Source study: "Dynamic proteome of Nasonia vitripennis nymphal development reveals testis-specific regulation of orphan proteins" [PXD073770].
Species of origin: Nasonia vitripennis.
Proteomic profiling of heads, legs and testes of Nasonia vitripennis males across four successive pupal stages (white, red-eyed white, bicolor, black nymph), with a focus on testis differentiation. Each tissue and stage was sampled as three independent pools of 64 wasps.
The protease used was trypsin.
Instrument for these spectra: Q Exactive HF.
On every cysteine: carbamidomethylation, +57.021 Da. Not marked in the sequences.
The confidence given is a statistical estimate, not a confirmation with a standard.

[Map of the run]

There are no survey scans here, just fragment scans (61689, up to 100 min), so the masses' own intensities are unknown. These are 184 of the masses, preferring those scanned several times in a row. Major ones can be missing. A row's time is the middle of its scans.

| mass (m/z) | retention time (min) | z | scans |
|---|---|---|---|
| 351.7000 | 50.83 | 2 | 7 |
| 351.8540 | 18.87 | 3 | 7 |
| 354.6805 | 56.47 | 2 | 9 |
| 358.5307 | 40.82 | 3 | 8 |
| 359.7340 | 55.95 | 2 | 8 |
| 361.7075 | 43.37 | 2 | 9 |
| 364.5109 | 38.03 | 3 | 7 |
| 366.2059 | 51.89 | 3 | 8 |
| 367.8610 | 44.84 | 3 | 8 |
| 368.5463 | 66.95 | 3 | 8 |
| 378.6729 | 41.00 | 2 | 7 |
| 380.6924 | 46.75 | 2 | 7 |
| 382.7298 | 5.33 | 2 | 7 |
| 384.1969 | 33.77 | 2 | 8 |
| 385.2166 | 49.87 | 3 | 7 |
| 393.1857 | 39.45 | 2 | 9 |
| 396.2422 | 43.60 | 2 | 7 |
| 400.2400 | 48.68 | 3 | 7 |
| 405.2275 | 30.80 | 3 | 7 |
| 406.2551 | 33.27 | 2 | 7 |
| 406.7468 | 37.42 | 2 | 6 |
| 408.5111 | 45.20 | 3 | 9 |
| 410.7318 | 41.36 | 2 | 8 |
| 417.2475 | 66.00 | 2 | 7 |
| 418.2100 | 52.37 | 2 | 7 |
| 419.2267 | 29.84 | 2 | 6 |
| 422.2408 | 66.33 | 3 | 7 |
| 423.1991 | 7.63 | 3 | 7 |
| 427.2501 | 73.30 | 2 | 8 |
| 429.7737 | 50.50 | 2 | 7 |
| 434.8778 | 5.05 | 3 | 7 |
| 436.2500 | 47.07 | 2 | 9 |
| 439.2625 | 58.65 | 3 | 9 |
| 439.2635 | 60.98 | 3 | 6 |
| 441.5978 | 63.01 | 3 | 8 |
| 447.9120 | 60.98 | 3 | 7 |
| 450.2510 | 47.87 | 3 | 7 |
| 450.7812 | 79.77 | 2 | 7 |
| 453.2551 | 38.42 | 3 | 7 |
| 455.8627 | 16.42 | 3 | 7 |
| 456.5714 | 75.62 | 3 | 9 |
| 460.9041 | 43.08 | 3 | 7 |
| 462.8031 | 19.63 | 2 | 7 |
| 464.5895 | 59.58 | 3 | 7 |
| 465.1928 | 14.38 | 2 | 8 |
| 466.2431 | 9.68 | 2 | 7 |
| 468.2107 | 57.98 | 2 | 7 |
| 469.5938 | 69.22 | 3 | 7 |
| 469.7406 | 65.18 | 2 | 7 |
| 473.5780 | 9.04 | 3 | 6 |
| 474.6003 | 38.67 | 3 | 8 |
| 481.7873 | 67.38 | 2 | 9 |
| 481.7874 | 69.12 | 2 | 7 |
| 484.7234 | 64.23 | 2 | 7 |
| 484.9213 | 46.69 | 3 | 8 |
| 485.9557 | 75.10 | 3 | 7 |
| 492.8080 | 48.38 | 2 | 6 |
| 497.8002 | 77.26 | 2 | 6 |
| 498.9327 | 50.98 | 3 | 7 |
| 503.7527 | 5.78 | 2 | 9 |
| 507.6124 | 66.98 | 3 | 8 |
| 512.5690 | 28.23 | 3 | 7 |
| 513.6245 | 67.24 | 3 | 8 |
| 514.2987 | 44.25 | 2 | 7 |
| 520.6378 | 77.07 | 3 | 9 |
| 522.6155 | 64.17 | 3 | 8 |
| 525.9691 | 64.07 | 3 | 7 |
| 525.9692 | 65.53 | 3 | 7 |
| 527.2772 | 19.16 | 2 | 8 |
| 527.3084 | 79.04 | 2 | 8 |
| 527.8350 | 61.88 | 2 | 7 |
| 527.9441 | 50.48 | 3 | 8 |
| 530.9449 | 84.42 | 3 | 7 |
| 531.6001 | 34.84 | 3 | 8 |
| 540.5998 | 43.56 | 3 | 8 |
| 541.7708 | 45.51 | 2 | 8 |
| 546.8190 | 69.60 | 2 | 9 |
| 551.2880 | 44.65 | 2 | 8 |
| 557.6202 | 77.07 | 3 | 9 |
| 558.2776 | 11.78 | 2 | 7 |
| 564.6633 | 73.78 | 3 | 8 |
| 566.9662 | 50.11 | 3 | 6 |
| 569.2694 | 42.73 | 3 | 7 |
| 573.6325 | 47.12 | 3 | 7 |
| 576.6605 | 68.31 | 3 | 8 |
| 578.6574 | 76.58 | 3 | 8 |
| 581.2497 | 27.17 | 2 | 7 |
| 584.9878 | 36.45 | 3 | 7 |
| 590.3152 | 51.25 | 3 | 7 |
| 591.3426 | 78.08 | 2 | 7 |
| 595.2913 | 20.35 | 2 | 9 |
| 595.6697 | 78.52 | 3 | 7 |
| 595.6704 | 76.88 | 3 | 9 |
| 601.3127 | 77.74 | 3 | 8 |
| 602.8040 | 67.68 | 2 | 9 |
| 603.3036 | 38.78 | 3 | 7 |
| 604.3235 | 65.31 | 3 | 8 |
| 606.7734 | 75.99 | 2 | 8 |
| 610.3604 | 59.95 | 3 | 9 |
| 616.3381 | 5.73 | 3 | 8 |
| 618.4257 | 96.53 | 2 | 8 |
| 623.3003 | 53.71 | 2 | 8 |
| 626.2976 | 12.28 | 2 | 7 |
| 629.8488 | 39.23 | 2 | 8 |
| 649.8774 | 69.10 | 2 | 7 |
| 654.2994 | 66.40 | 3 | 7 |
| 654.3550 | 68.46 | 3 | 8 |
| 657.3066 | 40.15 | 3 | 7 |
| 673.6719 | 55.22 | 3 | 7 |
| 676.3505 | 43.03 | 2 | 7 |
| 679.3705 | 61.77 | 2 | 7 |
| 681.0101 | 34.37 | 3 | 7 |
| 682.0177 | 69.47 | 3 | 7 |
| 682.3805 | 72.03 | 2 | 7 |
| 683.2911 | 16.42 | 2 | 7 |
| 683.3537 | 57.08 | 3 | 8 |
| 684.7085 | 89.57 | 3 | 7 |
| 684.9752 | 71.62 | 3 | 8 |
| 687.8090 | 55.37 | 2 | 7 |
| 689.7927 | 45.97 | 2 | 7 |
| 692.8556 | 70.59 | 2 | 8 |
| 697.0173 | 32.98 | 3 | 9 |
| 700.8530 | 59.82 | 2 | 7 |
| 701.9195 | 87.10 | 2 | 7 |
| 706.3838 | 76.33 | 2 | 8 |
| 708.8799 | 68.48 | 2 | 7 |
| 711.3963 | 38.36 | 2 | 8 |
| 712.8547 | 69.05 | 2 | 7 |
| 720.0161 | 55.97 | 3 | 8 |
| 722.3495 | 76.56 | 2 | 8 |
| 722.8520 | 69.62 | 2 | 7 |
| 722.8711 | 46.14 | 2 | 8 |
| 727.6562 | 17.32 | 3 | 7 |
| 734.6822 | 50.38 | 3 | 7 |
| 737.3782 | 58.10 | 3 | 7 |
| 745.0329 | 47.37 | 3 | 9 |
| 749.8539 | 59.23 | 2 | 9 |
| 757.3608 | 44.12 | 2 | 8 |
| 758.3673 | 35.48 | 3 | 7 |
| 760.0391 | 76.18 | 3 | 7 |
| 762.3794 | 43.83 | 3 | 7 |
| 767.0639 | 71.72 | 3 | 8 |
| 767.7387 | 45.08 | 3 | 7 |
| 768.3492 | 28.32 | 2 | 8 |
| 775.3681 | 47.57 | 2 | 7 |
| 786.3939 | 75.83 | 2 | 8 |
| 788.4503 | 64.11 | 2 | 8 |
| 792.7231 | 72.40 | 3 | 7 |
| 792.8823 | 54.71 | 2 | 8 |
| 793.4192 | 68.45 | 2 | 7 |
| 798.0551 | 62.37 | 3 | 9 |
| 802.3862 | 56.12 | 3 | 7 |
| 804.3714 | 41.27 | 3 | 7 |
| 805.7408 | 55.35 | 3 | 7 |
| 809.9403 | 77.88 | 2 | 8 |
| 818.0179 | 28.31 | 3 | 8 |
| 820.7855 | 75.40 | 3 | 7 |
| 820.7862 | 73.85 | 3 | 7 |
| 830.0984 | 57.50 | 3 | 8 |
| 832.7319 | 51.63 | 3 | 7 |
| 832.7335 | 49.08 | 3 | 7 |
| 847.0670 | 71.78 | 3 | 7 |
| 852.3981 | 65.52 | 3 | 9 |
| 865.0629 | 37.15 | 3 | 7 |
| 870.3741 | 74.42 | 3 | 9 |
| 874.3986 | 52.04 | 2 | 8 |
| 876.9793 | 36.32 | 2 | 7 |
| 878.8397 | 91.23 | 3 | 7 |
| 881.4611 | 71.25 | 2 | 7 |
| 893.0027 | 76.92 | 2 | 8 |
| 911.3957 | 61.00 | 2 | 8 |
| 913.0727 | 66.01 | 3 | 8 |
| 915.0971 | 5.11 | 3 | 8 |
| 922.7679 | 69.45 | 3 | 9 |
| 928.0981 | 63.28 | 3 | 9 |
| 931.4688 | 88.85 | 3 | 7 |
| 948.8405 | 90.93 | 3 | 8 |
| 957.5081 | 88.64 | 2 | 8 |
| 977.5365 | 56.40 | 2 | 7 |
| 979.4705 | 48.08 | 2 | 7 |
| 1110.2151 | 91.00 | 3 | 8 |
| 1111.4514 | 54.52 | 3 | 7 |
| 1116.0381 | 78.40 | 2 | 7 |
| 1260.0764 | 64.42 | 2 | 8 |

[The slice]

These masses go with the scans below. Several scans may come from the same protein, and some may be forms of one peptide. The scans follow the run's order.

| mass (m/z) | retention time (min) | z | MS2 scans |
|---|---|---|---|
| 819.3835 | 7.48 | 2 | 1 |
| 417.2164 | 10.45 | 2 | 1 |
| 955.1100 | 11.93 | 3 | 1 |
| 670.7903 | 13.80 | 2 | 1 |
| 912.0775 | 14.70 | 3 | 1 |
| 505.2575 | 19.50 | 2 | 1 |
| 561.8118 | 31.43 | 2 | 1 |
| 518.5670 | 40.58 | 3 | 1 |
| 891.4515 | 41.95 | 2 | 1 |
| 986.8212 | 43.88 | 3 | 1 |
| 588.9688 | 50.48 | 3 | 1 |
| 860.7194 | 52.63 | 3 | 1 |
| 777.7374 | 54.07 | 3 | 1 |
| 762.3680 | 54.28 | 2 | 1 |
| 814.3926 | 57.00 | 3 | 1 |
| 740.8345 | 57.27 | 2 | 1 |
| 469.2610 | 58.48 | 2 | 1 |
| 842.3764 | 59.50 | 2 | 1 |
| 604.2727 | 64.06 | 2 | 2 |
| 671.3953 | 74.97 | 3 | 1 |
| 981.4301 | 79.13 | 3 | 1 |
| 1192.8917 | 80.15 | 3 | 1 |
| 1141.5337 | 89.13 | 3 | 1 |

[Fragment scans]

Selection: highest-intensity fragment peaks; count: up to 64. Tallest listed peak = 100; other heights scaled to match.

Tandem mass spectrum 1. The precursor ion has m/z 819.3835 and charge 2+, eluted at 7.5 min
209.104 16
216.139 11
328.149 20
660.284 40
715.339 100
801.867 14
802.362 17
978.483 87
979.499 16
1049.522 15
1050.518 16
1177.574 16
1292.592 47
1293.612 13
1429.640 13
Fragment assignments: y10 at 978.483, y11 at 1049.522, y12 at 1177.574, y13 at 1292.592, y14 at 1429.640, y14²⁺ at 715.339, b2 at 209.104, b6 at 660.284, b3-H2O at 328.149, y11 iso1 at 1050.518
Plausible peptides:
1. AHHDQAPSTATSTGTR - probable, 90%
From: Protein HEXIM1 (A0A7M7G2T5)

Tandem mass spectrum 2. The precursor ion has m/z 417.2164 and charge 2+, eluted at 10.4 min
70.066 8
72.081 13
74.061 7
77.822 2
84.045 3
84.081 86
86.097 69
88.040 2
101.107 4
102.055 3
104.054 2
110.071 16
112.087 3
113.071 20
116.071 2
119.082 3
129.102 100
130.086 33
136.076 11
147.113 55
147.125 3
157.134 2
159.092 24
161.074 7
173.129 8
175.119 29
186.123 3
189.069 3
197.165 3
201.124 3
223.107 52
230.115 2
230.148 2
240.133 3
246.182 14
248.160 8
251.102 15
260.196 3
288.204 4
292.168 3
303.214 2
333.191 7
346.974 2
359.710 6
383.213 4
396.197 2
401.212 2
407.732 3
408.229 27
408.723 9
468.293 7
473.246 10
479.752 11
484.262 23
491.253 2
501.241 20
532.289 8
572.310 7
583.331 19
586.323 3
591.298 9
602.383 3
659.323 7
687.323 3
Fragment assignments: y1 at 175.119, y3 at 383.213, y4 at 484.262, y5 at 583.331, y5²⁺ at 292.168, b2 at 251.102, b6 at 659.323, a2 at 223.107, imm(V) at 72.081, imm(T) at 74.061, imm(H) at 110.071, imm(R-NH3) at 112.087, imm(Y) at 136.076
Plausible peptides:
1. SYVTAHR - probable, 95%
From: C2H2-type domain-containing protein (A0A7M7IMT7)

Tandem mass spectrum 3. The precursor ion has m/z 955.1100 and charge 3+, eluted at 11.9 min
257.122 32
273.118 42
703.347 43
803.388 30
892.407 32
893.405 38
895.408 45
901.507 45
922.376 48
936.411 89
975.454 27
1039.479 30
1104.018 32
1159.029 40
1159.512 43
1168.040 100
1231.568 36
Fragment assignments: y13²⁺ at 703.347, y15²⁺ at 803.388, y18²⁺ at 975.454, y19²⁺ at 1039.479, y22²⁺ at 1231.568, b3 at 273.118, y21-NH3²⁺ at 1159.029
Plausible peptides:
1. SGQQQQQQQESAEASEPSRDSETAKK via the M+1 peak - possible, 55%
2. anything else - possible, 45%
From: Protein HEXIM1 (A0A7M7G2T5), if the peptide is right

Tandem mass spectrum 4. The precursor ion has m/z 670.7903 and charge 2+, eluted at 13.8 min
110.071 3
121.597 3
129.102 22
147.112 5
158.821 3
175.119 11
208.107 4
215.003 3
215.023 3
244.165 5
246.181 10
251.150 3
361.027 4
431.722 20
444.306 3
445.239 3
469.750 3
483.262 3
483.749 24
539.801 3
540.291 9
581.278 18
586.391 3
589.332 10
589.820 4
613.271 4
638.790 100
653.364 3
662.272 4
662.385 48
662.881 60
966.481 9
Fragment assignments: nothing assigned
Plausible peptides: unknown

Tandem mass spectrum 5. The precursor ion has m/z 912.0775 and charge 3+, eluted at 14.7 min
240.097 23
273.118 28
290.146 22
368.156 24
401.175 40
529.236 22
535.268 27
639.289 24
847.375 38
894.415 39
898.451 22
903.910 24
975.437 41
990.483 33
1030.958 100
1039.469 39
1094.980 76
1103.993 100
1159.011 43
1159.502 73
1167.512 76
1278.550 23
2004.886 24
Fragment assignments: y5 at 535.268, y9 at 990.483, y12²⁺ at 639.289, y16²⁺ at 847.375, y18²⁺ at 975.437, y19²⁺ at 1039.469, y21²⁺ at 1167.512, b3 at 273.118, b4 at 401.175, b5 at 529.236, y19-NH3²⁺ at 1030.958, y20-NH3²⁺ at 1094.980, y21-NH3²⁺ at 1159.011
Plausible peptides:
1. SGQQQQQQQESAEASEPSRDSETAK - probable, 90%
From: Protein HEXIM1 (A0A7M7G2T5)

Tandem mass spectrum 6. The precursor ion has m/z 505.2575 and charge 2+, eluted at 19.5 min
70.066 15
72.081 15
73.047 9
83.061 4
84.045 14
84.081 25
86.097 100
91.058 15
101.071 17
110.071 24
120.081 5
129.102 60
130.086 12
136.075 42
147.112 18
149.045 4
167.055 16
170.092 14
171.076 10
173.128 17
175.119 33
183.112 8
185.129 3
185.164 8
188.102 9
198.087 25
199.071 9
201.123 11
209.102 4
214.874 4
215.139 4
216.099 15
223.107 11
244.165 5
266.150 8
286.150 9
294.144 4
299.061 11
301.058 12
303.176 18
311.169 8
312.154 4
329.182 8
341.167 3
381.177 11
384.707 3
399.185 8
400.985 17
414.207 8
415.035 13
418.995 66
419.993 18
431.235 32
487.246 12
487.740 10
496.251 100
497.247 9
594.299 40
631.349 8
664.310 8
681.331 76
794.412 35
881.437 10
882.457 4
Fragment assignments: y1 at 175.119, y2 at 303.176, y3 at 431.235, y4 at 594.299, y5 at 681.331, y5²⁺ at 341.167, y6 at 794.412, y7 at 881.437, b2 at 216.099, b3 at 329.182, y2-NH3 at 286.150, y3-NH3 at 414.207, y5-NH3 at 664.310, b2-H2O at 198.087, b2-NH3 at 199.071, b3-H2O at 311.169, b3-NH3 at 312.154, b4-NH3 at 399.185, a1 at 101.071, a2 at 188.102, precursor-H2O²⁺ at 496.251, internal-SL-CO at 173.128, internal-SL-H2O at 183.112, internal-SL at 201.123, imm(Q-NH3) at 84.045, imm(L/I) at 86.097, imm(Y) at 136.075
Plausible peptides:
1. QSLSYQQR - confident, 99%
From: Protein HEXIM1 (A0A7M7G2T5)

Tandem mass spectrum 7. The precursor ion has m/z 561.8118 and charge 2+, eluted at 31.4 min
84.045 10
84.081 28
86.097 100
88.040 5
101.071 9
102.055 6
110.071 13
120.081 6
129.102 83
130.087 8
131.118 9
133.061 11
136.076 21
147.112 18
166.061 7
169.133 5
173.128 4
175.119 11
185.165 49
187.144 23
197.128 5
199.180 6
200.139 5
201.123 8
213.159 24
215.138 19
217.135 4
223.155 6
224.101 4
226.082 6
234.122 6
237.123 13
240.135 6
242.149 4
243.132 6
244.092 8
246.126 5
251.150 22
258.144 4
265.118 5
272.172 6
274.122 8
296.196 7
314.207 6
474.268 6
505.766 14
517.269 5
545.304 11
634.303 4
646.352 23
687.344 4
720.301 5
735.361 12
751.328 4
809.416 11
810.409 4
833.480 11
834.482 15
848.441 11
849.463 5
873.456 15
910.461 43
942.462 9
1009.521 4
Fragment assignments: y1 at 175.119, y2 at 272.172, y4 at 474.268, y5 at 545.304, y6 at 646.352, y7 at 809.416, y8 at 910.461, b2 at 213.159, b3 at 314.207, b3-H2O at 296.196, a2 at 185.165, imm(L/I) at 86.097, imm(Y) at 136.076
Plausible peptides:
1. IVTYTATTPR - confident, 99%
From: Arrestin C-terminal-like domain-containing protein (100115091, A0A7M7H7V9)

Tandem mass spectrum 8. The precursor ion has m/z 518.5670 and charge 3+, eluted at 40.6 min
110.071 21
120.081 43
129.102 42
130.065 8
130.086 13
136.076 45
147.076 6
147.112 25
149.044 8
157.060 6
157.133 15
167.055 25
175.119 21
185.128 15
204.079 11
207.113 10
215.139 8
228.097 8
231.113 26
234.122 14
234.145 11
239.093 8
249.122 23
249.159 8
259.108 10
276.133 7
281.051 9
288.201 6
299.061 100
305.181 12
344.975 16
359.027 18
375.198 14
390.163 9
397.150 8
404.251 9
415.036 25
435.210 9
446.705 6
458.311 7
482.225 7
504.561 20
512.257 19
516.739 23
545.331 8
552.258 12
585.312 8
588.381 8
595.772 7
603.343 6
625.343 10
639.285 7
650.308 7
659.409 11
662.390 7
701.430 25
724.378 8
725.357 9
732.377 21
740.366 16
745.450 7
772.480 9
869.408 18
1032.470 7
Fragment assignments: y1 at 175.119, y3 at 375.198, y4 at 512.257, y5 at 625.343, y6 at 740.366, y7 at 869.408, y7²⁺ at 435.210, y8 at 1032.470, y8²⁺ at 516.739, y9²⁺ at 552.258, y10²⁺ at 595.772, y11²⁺ at 639.285, b2-H2O at 259.108, a2 at 249.122, imm(H) at 110.071, imm(F) at 120.081, imm(Y) at 136.076
Plausible peptides:
1. EFSSAYEDLHAER - confident, 99%
From: Protein HEXIM1 (A0A7M7G2T5)

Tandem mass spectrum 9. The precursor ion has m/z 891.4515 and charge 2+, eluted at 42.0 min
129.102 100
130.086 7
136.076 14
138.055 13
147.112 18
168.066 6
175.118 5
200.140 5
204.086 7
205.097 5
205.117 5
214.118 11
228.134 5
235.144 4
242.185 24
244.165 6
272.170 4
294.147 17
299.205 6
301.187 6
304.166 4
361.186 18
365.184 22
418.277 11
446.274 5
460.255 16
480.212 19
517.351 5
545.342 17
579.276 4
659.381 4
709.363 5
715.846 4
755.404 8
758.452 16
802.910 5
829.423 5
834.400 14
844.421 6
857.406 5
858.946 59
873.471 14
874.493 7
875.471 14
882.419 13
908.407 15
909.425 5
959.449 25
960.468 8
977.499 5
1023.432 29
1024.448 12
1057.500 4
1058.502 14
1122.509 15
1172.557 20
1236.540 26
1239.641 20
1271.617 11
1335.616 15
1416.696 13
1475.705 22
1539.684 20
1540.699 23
Fragment assignments: y1 at 147.112, y2 at 294.147, y3 at 365.184, y4 at 480.212, y5 at 579.276, y8 at 908.407, y9 at 1023.432, y10 at 1122.509, y11 at 1236.540, y12 at 1335.616, y14 at 1539.684, y15²⁺ at 834.400, b2 at 242.185, b3 at 299.205, b4 at 446.274, b5 at 545.342, b6 at 659.381, b7 at 758.452, b8 at 873.471, b13 at 1416.696, y1-H2O at 129.102, y1-NH3 at 130.086, y3-CH4SO at 301.187, y10-CH4SO at 1058.502, y12-CH4SO at 1271.617, y14-CH4SO at 1475.705, a4 at 418.277, precursor-CH4SO²⁺ at 858.946, precursor-NH3²⁺ at 882.419, internal-GFV at 304.166, internal-FVN at 361.186, internal-FVNV at 460.255, y14 iso1 at 1540.699
Plausible peptides:
1. LKGFVNVDTNNVDAM[+15.9949]K via the M+1 peak - confident, 99%
From: Uncharacterized protein (100119862, A0A7M7GAV4)

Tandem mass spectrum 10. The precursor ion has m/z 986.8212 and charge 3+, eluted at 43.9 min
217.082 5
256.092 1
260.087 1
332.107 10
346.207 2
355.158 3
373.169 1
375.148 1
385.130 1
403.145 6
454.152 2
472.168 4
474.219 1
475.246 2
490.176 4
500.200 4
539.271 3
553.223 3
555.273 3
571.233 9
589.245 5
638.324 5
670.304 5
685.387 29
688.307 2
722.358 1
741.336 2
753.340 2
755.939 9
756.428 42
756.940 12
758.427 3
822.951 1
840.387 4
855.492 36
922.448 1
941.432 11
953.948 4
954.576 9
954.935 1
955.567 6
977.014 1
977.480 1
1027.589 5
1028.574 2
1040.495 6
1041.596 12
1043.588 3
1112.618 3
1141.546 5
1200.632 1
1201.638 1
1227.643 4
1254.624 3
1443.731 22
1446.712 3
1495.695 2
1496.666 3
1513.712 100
Fragment assignments: nothing assigned
Plausible peptides: no peptide assigned

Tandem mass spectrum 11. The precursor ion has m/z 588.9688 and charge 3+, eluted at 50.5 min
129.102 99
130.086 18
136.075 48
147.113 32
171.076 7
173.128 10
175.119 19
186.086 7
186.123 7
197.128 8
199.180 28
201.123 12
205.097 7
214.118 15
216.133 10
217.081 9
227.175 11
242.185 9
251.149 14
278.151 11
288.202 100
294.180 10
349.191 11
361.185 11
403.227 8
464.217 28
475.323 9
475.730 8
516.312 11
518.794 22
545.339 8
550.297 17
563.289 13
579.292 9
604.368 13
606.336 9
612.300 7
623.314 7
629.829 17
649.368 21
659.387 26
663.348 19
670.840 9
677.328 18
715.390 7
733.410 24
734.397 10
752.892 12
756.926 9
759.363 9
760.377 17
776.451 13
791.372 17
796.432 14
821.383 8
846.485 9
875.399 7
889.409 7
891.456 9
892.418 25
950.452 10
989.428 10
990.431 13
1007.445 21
Fragment assignments: y1 at 147.113, y2 at 278.151, y3 at 349.191, y4 at 464.217, y5 at 563.289, y6 at 677.328, y7 at 791.372, y8 at 892.418, y9 at 1007.445, b2 at 242.185, b5 at 545.339, b6 at 659.387, y1-H2O at 129.102, y1-NH3 at 130.086, y8-NH3 at 875.399, y9-H2O at 989.428, internal-FVN at 361.185
Plausible peptides:
1. LKGFVNVDTNNVDAMK - confident, 99%
From: Uncharacterized protein (100119862, A0A7M7GAV4)

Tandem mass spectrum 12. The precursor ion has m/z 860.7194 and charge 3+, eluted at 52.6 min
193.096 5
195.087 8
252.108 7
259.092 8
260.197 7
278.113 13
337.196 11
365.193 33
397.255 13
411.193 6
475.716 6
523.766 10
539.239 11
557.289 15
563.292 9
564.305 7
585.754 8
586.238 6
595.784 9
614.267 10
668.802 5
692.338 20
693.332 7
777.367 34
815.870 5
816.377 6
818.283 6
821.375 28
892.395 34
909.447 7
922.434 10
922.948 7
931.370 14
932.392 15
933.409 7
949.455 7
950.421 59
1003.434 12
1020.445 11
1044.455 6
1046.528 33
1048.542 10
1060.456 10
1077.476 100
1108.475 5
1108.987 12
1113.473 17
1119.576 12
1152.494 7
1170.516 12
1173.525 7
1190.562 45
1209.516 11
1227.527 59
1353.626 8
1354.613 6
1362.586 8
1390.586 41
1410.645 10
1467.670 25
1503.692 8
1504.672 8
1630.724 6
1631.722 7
Fragment assignments: y2 at 260.197, y3 at 397.255, y4 at 557.289, y6 at 777.367, y7 at 892.395, y8 at 1020.445, y9 at 1077.476, y9²⁺ at 539.239, y10 at 1190.562, y10²⁺ at 595.784, y11 at 1353.626, y12 at 1410.645, y13 at 1467.670, y14 at 1630.724, y14²⁺ at 815.870, y19²⁺ at 1108.475, b2 at 195.087, b3 at 252.108, b4 at 365.193, b6 at 563.292, b7 at 692.338, b8 at 821.375, b8²⁺ at 411.193, b9 at 950.421, b9²⁺ at 475.716, b10 at 1113.473, b11 at 1170.516, b11²⁺ at 585.754, b12 at 1227.527, b12²⁺ at 614.267, b13 at 1390.586, b14 at 1503.692, y8-NH3 at 1003.434, y9-NH3 at 1060.456, y10-NH3 at 1173.525, y11-NH3²⁺ at 668.802, b11-H2O at 1152.494, b12-H2O at 1209.516, a4 at 337.196, a13 at 1362.586, internal-EE at 259.092, internal-YGG at 278.113, internal-PTEEE at 586.238, y14²⁺ iso1 at 816.377, y14 iso1 at 1631.722
Plausible peptides:
1. HGGLPTEEEYGGYLGQDGYCHIK - confident, 99%
From: Uncharacterized protein (100119862, A0A7M7GAV4)

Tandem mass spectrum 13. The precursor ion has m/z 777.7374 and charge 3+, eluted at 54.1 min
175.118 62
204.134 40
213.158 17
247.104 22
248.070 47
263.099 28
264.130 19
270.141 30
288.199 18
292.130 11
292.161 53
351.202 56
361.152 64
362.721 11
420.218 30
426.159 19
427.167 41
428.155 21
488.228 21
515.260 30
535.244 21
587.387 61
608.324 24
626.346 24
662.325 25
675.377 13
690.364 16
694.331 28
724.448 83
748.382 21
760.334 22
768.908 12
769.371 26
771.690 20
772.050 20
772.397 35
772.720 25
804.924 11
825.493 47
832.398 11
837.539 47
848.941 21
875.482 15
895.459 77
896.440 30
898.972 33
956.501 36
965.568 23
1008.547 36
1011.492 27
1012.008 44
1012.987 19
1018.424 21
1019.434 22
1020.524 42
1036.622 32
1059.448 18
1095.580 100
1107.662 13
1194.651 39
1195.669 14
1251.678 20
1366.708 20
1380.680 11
Fragment assignments: y1 at 175.118, y2 at 288.199, y5 at 587.387, y6 at 724.448, y6²⁺ at 362.721, y7 at 837.539, y9 at 1036.622, y10 at 1107.662, y15²⁺ at 804.924, y17²⁺ at 898.972, y18²⁺ at 956.501, y19²⁺ at 1020.524, b2 at 292.161, b3 at 420.218, b4 at 535.244, y19-NH3²⁺ at 1012.008, precursor-NH3³⁺ at 772.050
Plausible peptides:
1. YKQDTSLEDGSAAQLHSLVIR - confident, 99%
From: Uncharacterized protein (A0A7M7GGV3)
Probably mixed in: SCLVSLGYSIGKDR [z=2] - b2 at 248.070, b3 at 361.152, y6 at 675.377, y8 at 895.459, y9 at 1008.547, y10 at 1095.580, b13 at 1380.680

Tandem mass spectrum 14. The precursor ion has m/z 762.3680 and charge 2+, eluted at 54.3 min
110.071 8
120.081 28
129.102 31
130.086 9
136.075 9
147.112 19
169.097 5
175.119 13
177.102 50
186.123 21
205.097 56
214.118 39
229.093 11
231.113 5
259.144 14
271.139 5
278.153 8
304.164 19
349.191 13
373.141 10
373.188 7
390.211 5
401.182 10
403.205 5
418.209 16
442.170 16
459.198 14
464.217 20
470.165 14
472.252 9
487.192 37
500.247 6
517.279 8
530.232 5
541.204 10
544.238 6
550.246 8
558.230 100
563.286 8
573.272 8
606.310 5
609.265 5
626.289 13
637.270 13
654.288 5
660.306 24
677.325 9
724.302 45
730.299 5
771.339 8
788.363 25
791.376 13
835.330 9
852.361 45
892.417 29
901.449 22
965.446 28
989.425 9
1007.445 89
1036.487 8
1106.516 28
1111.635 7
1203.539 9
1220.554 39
Compared with scan 11, the neutral mass is about 241.16 Da lighter. The peaks in common include that scan's y2, y3, y4, y5, y6, y7, y8 and y9.
Fragment assignments: y1 at 147.112, y2 at 278.153, y3 at 349.191, y4 at 464.217, y5 at 563.286, y6 at 677.325, y7 at 791.376, y8 at 892.417, y9 at 1007.445, y10 at 1106.516, y11 at 1220.554, b2 at 205.097, b3 at 304.164, b4 at 418.209, b5 at 517.279, y1-H2O at 129.102, y1-NH3 at 130.086, y9-H2O at 989.425, y11-NH3 at 1203.539, b4-NH3 at 401.182, b5-NH3 at 500.247, a2 at 177.102, a4 at 390.211, internal-VN-CO at 186.123, internal-VN at 214.118, internal-NN at 229.093, imm(F) at 120.081
Plausible peptides:
1. GFVNVDTNNVDAMK - probable, 90%
From: Uncharacterized protein (100119862, A0A7M7GAV4)

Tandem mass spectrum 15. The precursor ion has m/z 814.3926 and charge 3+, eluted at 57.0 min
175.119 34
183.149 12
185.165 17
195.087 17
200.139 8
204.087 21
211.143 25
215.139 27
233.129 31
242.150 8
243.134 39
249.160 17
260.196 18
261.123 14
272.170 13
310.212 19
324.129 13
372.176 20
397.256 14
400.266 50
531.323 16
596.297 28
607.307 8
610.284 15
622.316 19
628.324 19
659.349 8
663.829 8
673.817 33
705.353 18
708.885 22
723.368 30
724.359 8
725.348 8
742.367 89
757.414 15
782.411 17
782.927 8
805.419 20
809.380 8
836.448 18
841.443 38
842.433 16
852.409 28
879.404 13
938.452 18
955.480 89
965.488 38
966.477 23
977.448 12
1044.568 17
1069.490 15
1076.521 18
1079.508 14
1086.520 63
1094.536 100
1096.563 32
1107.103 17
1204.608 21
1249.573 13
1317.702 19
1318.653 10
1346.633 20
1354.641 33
Fragment assignments: nothing assigned
Plausible peptides: no reliable match

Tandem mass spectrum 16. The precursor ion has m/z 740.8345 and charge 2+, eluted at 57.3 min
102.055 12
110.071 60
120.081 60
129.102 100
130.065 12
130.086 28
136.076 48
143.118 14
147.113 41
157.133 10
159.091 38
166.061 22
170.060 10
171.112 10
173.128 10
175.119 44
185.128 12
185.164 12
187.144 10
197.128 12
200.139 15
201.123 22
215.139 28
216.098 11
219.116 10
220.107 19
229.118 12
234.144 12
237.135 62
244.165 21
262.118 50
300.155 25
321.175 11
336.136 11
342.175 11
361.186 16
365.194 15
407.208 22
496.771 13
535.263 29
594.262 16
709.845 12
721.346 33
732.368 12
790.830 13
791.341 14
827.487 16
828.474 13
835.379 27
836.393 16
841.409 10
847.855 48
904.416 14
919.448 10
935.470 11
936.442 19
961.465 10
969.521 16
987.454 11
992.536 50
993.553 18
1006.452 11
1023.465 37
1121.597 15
Fragment assignments: nothing assigned
Plausible peptides: no peptide assigned

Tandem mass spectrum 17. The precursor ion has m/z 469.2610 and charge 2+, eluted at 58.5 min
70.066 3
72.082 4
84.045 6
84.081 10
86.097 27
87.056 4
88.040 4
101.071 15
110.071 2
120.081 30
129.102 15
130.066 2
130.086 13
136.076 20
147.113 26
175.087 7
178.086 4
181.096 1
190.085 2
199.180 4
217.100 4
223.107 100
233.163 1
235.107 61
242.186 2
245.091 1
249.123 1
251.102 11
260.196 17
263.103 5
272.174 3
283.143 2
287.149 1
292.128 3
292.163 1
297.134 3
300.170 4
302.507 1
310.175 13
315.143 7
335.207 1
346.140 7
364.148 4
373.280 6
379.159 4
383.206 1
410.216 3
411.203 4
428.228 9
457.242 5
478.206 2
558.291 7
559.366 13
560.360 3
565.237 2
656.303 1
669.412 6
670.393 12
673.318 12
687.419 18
Fragment assignments: y1 at 147.113, y2 at 260.196, y3 at 373.280, y4 at 559.366, y5 at 687.419, b2 at 251.102, b3 at 379.159, b4 at 565.237, y1-H2O at 129.102, y1-NH3 at 130.086, y2-H2O at 242.186, y5-NH3 at 670.393, a2 at 223.107, internal-WI-CO at 272.174, internal-QW-CO at 287.149, internal-YQ at 292.128, internal-WI at 300.170, internal-QW at 315.143, internal-QWI at 428.228, internal-YQW at 478.206, imm(Q-NH3) at 84.045, imm(K-NH3) at 84.081, imm(L/I) at 86.097, imm(Q) at 101.071, imm(Y) at 136.076
Plausible peptides:
1. SYQWIIK - confident, 99%
From: Uncharacterized protein (100119862, A0A7M7GAV4)

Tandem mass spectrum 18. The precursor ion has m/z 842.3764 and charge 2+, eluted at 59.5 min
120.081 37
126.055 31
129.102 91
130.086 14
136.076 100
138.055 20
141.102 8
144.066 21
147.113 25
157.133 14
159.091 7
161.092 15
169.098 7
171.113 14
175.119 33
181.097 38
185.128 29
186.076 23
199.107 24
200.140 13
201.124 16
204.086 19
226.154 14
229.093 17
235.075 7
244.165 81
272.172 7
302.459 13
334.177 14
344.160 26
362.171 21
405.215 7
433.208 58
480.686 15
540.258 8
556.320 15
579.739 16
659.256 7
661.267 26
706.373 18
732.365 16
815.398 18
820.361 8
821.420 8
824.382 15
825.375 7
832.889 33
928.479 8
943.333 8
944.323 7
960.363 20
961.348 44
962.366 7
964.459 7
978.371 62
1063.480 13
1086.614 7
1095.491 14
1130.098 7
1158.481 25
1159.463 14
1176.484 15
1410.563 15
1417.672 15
Fragment assignments: y2 at 161.092, y7 at 706.373, b2 at 229.093, b6 at 659.256, b9 at 978.371, b11 at 1176.484, b13 at 1410.563, b9-H2O at 960.363, b9-NH3 at 961.348, b11-H2O at 1158.481, b11-NH3 at 1159.463, internal-PTY-H2O at 344.160, internal-PTY at 362.171, internal-APTY at 433.208, imm(Y) at 136.076
Plausible peptides:
1. NNNCGVM[+15.9949]TAPTYAIAA - probable, 90%
From: Uncharacterized protein (100119862, A0A7M7GAV4)

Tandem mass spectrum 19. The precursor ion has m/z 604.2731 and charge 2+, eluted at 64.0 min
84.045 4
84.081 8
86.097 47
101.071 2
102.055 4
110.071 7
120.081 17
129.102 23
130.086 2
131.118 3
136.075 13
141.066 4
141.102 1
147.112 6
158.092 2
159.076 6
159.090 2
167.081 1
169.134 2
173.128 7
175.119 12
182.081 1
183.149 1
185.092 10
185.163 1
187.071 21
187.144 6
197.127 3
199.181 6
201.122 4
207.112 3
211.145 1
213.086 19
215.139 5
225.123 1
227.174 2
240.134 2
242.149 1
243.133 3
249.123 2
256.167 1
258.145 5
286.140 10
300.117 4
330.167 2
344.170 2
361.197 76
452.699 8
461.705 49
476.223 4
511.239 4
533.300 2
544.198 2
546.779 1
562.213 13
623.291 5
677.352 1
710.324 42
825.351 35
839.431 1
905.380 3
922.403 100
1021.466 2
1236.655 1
Fragment assignments: y1 at 175.119, y2 at 361.197, y3 at 476.223, y4 at 623.291, y5 at 710.324, y6 at 825.351, y7 at 922.403, y7²⁺ at 461.705, y8 at 1021.466, y8²⁺ at 511.239, b2 at 187.071, b3 at 286.140, y1-NH3 at 158.092, y2-NH3 at 344.170, y7-NH3 at 905.380, y7-H2O²⁺ at 452.699, a2 at 159.076, a3 at 258.145, internal-VP-CO at 169.134, internal-PD-CO at 185.092, internal-VP at 197.127, internal-PD at 213.086, internal-PDS at 300.117, internal-PDSFD at 562.213, imm(F) at 120.081, imm(W) at 159.090
Plausible peptides:
1. ADVPDSFDWR - confident, 99%
From: Uncharacterized protein (100119862, A0A7M7GAV4)

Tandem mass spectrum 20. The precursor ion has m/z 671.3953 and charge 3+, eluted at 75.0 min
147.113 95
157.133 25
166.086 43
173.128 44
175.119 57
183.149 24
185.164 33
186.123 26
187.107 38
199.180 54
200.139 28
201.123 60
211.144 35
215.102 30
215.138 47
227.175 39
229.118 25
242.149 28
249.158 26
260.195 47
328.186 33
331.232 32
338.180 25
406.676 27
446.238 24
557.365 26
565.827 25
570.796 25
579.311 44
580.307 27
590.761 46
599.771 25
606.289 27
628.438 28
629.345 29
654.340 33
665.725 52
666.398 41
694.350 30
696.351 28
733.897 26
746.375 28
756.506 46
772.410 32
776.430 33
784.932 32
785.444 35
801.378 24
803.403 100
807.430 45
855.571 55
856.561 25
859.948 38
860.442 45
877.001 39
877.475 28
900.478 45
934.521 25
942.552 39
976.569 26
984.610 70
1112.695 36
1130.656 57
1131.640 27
Fragment assignments: nothing assigned
Plausible peptides: unassigned

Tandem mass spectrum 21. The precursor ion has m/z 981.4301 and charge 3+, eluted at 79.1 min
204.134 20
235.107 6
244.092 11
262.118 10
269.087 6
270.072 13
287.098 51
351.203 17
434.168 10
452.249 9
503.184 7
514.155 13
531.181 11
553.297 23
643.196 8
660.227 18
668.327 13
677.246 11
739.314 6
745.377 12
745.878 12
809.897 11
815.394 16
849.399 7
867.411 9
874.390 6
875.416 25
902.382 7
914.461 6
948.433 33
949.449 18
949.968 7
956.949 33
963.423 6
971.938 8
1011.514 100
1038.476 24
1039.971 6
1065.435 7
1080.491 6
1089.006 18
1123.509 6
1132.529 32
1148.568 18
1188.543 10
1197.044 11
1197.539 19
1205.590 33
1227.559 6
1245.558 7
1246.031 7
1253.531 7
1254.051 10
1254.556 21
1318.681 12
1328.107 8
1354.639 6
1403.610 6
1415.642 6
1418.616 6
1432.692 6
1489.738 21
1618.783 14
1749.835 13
Fragment assignments: nothing assigned
Plausible peptides: no reliable match
Several fragments fit a peptide of similar m/z: NGDFNESTYYMEGNLGHPVFDTTFGK [z=3] - y2 at 204.134, b3 at 287.098, y3 at 351.203, b4 at 434.168, y4 at 452.249, y5 at 553.297, y6 at 668.327, y7 at 815.394, y8 at 914.461, y9 at 1011.514, y10 at 1148.568, y11 at 1205.590, y12 at 1318.681, y14 at 1489.738, y15 at 1618.783, y16 at 1749.835

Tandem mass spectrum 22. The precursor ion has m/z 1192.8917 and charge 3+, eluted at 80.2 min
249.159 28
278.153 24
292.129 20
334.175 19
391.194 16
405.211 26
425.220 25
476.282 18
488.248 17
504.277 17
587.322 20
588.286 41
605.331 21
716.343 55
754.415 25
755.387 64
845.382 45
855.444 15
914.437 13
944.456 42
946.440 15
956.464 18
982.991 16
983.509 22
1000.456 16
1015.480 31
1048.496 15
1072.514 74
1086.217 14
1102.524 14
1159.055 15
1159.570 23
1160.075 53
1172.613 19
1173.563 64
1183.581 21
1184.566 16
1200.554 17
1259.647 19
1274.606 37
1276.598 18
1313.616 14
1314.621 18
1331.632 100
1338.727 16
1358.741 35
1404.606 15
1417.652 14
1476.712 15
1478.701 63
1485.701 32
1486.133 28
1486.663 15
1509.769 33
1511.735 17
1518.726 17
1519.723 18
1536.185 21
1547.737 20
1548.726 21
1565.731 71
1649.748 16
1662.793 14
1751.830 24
Fragment assignments: y2 at 278.153, y3 at 425.220, y4 at 588.286, y6 at 716.343, y7 at 845.382, y8 at 944.456, y9 at 1015.480, y10 at 1072.514, y11 at 1173.563, y12 at 1274.606, y13 at 1331.632, y14 at 1478.701, y15 at 1565.731, y16 at 1751.830, b3 at 334.175, b4 at 405.211, b5 at 504.277, b6 at 605.331, b11 at 1172.613, b12 at 1259.647, b13 at 1358.741, b16 at 1662.793, b19²⁺ at 1048.496, y13-H2O at 1313.616, y13-NH3 at 1314.621, y15-H2O at 1547.737, y15-NH3 at 1548.726, b6-H2O at 587.322, a2 at 249.159, internal-YGA at 292.129
Plausible peptides:
1. LYGAVTPVKDQSVCGSCWSFGTTGAVEGAYFMK via the M+3 peak - confident, 99%
From: Uncharacterized protein (100119862, A0A7M7GAV4)

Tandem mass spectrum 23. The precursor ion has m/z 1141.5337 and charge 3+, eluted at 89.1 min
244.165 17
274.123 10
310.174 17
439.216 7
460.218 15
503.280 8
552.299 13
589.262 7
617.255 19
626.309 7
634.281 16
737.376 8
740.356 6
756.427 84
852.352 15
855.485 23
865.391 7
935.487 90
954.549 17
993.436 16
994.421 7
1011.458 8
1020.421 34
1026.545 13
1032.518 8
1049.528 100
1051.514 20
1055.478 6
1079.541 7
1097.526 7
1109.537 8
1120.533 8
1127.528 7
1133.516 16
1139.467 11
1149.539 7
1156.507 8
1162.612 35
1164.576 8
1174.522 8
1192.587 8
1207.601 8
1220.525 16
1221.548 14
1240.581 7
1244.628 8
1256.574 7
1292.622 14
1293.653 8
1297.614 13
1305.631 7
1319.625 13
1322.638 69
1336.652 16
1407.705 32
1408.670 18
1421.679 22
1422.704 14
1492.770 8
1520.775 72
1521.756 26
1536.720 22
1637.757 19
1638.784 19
Fragment assignments: nothing assigned
Plausible peptides: unknown

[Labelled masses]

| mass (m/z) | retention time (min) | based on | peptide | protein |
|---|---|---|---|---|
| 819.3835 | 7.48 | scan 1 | AHHDQAPSTATSTGTR | Protein HEXIM1 (A0A7M7G2T5) |
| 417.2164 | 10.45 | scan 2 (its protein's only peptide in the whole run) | SYVTAHR | C2H2-type domain-containing protein (A0A7M7IMT7) (rests on one peptide) |
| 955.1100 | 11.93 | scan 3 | SGQQQQQQQESAEASEPSRDSETAKK via the M+1 peak (uncertain) | Protein HEXIM1 (A0A7M7G2T5), if the peptide is right |
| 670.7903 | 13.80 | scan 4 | not assigned | - |
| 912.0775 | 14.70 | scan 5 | SGQQQQQQQESAEASEPSRDSETAK | Protein HEXIM1 (A0A7M7G2T5) |
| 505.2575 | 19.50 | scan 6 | QSLSYQQR | Protein HEXIM1 (A0A7M7G2T5) |
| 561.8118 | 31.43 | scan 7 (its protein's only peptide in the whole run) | IVTYTATTPR | Arrestin C-terminal-like domain-containing protein (A0A7M7H7V9) (rests on one peptide) |
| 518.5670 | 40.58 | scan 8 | EFSSAYEDLHAER | Protein HEXIM1 (A0A7M7G2T5) |
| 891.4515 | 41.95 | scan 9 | LKGFVNVDTNNVDAM[+15.9949]K via the M+1 peak | Uncharacterized protein (A0A7M7GAV4) |
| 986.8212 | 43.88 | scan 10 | not assigned | - |
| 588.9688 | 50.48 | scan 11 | LKGFVNVDTNNVDAMK | Uncharacterized protein (A0A7M7GAV4) |
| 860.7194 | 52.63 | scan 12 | HGGLPTEEEYGGYLGQDGYCHIK | Uncharacterized protein (A0A7M7GAV4) |
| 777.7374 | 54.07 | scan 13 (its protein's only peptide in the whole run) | YKQDTSLEDGSAAQLHSLVIR | Uncharacterized protein (A0A7M7GGV3) (rests on one peptide) |
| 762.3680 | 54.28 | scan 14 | GFVNVDTNNVDAMK | Uncharacterized protein (A0A7M7GAV4) |
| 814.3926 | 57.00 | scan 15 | not assigned | - |
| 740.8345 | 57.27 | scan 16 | not assigned | - |
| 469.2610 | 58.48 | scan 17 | SYQWIIK | Uncharacterized protein (A0A7M7GAV4) |
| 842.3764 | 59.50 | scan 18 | NNNCGVM[+15.9949]TAPTYAIAA | Uncharacterized protein (A0A7M7GAV4) |
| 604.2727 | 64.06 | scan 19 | ADVPDSFDWR | Uncharacterized protein (A0A7M7GAV4) |
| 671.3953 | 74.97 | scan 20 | not assigned | - |
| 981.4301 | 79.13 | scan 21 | not assigned | - |
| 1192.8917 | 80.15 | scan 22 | LYGAVTPVKDQSVCGSCWSFGTTGAVEGAYFMK via the M+3 peak | Uncharacterized protein (A0A7M7GAV4) |
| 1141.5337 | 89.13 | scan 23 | not assigned | - |

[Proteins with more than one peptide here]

- Scans 1, 5, 6 and 8: 4 peptides of Protein HEXIM1 (A0A7M7G2T5). These scans cover residues 118-133, 202-209, 311-323 and 354-378 of its 511 residues. Scan 3 may belong here too.
- Scans 9, 11, 12, 14, 17, 18, 19 and 22: 7 peptides of Uncharacterized protein (100119862, A0A7M7GAV4). These scans cover residues 332-374, 406-435, 443-458 and 538-553 of its 553 residues.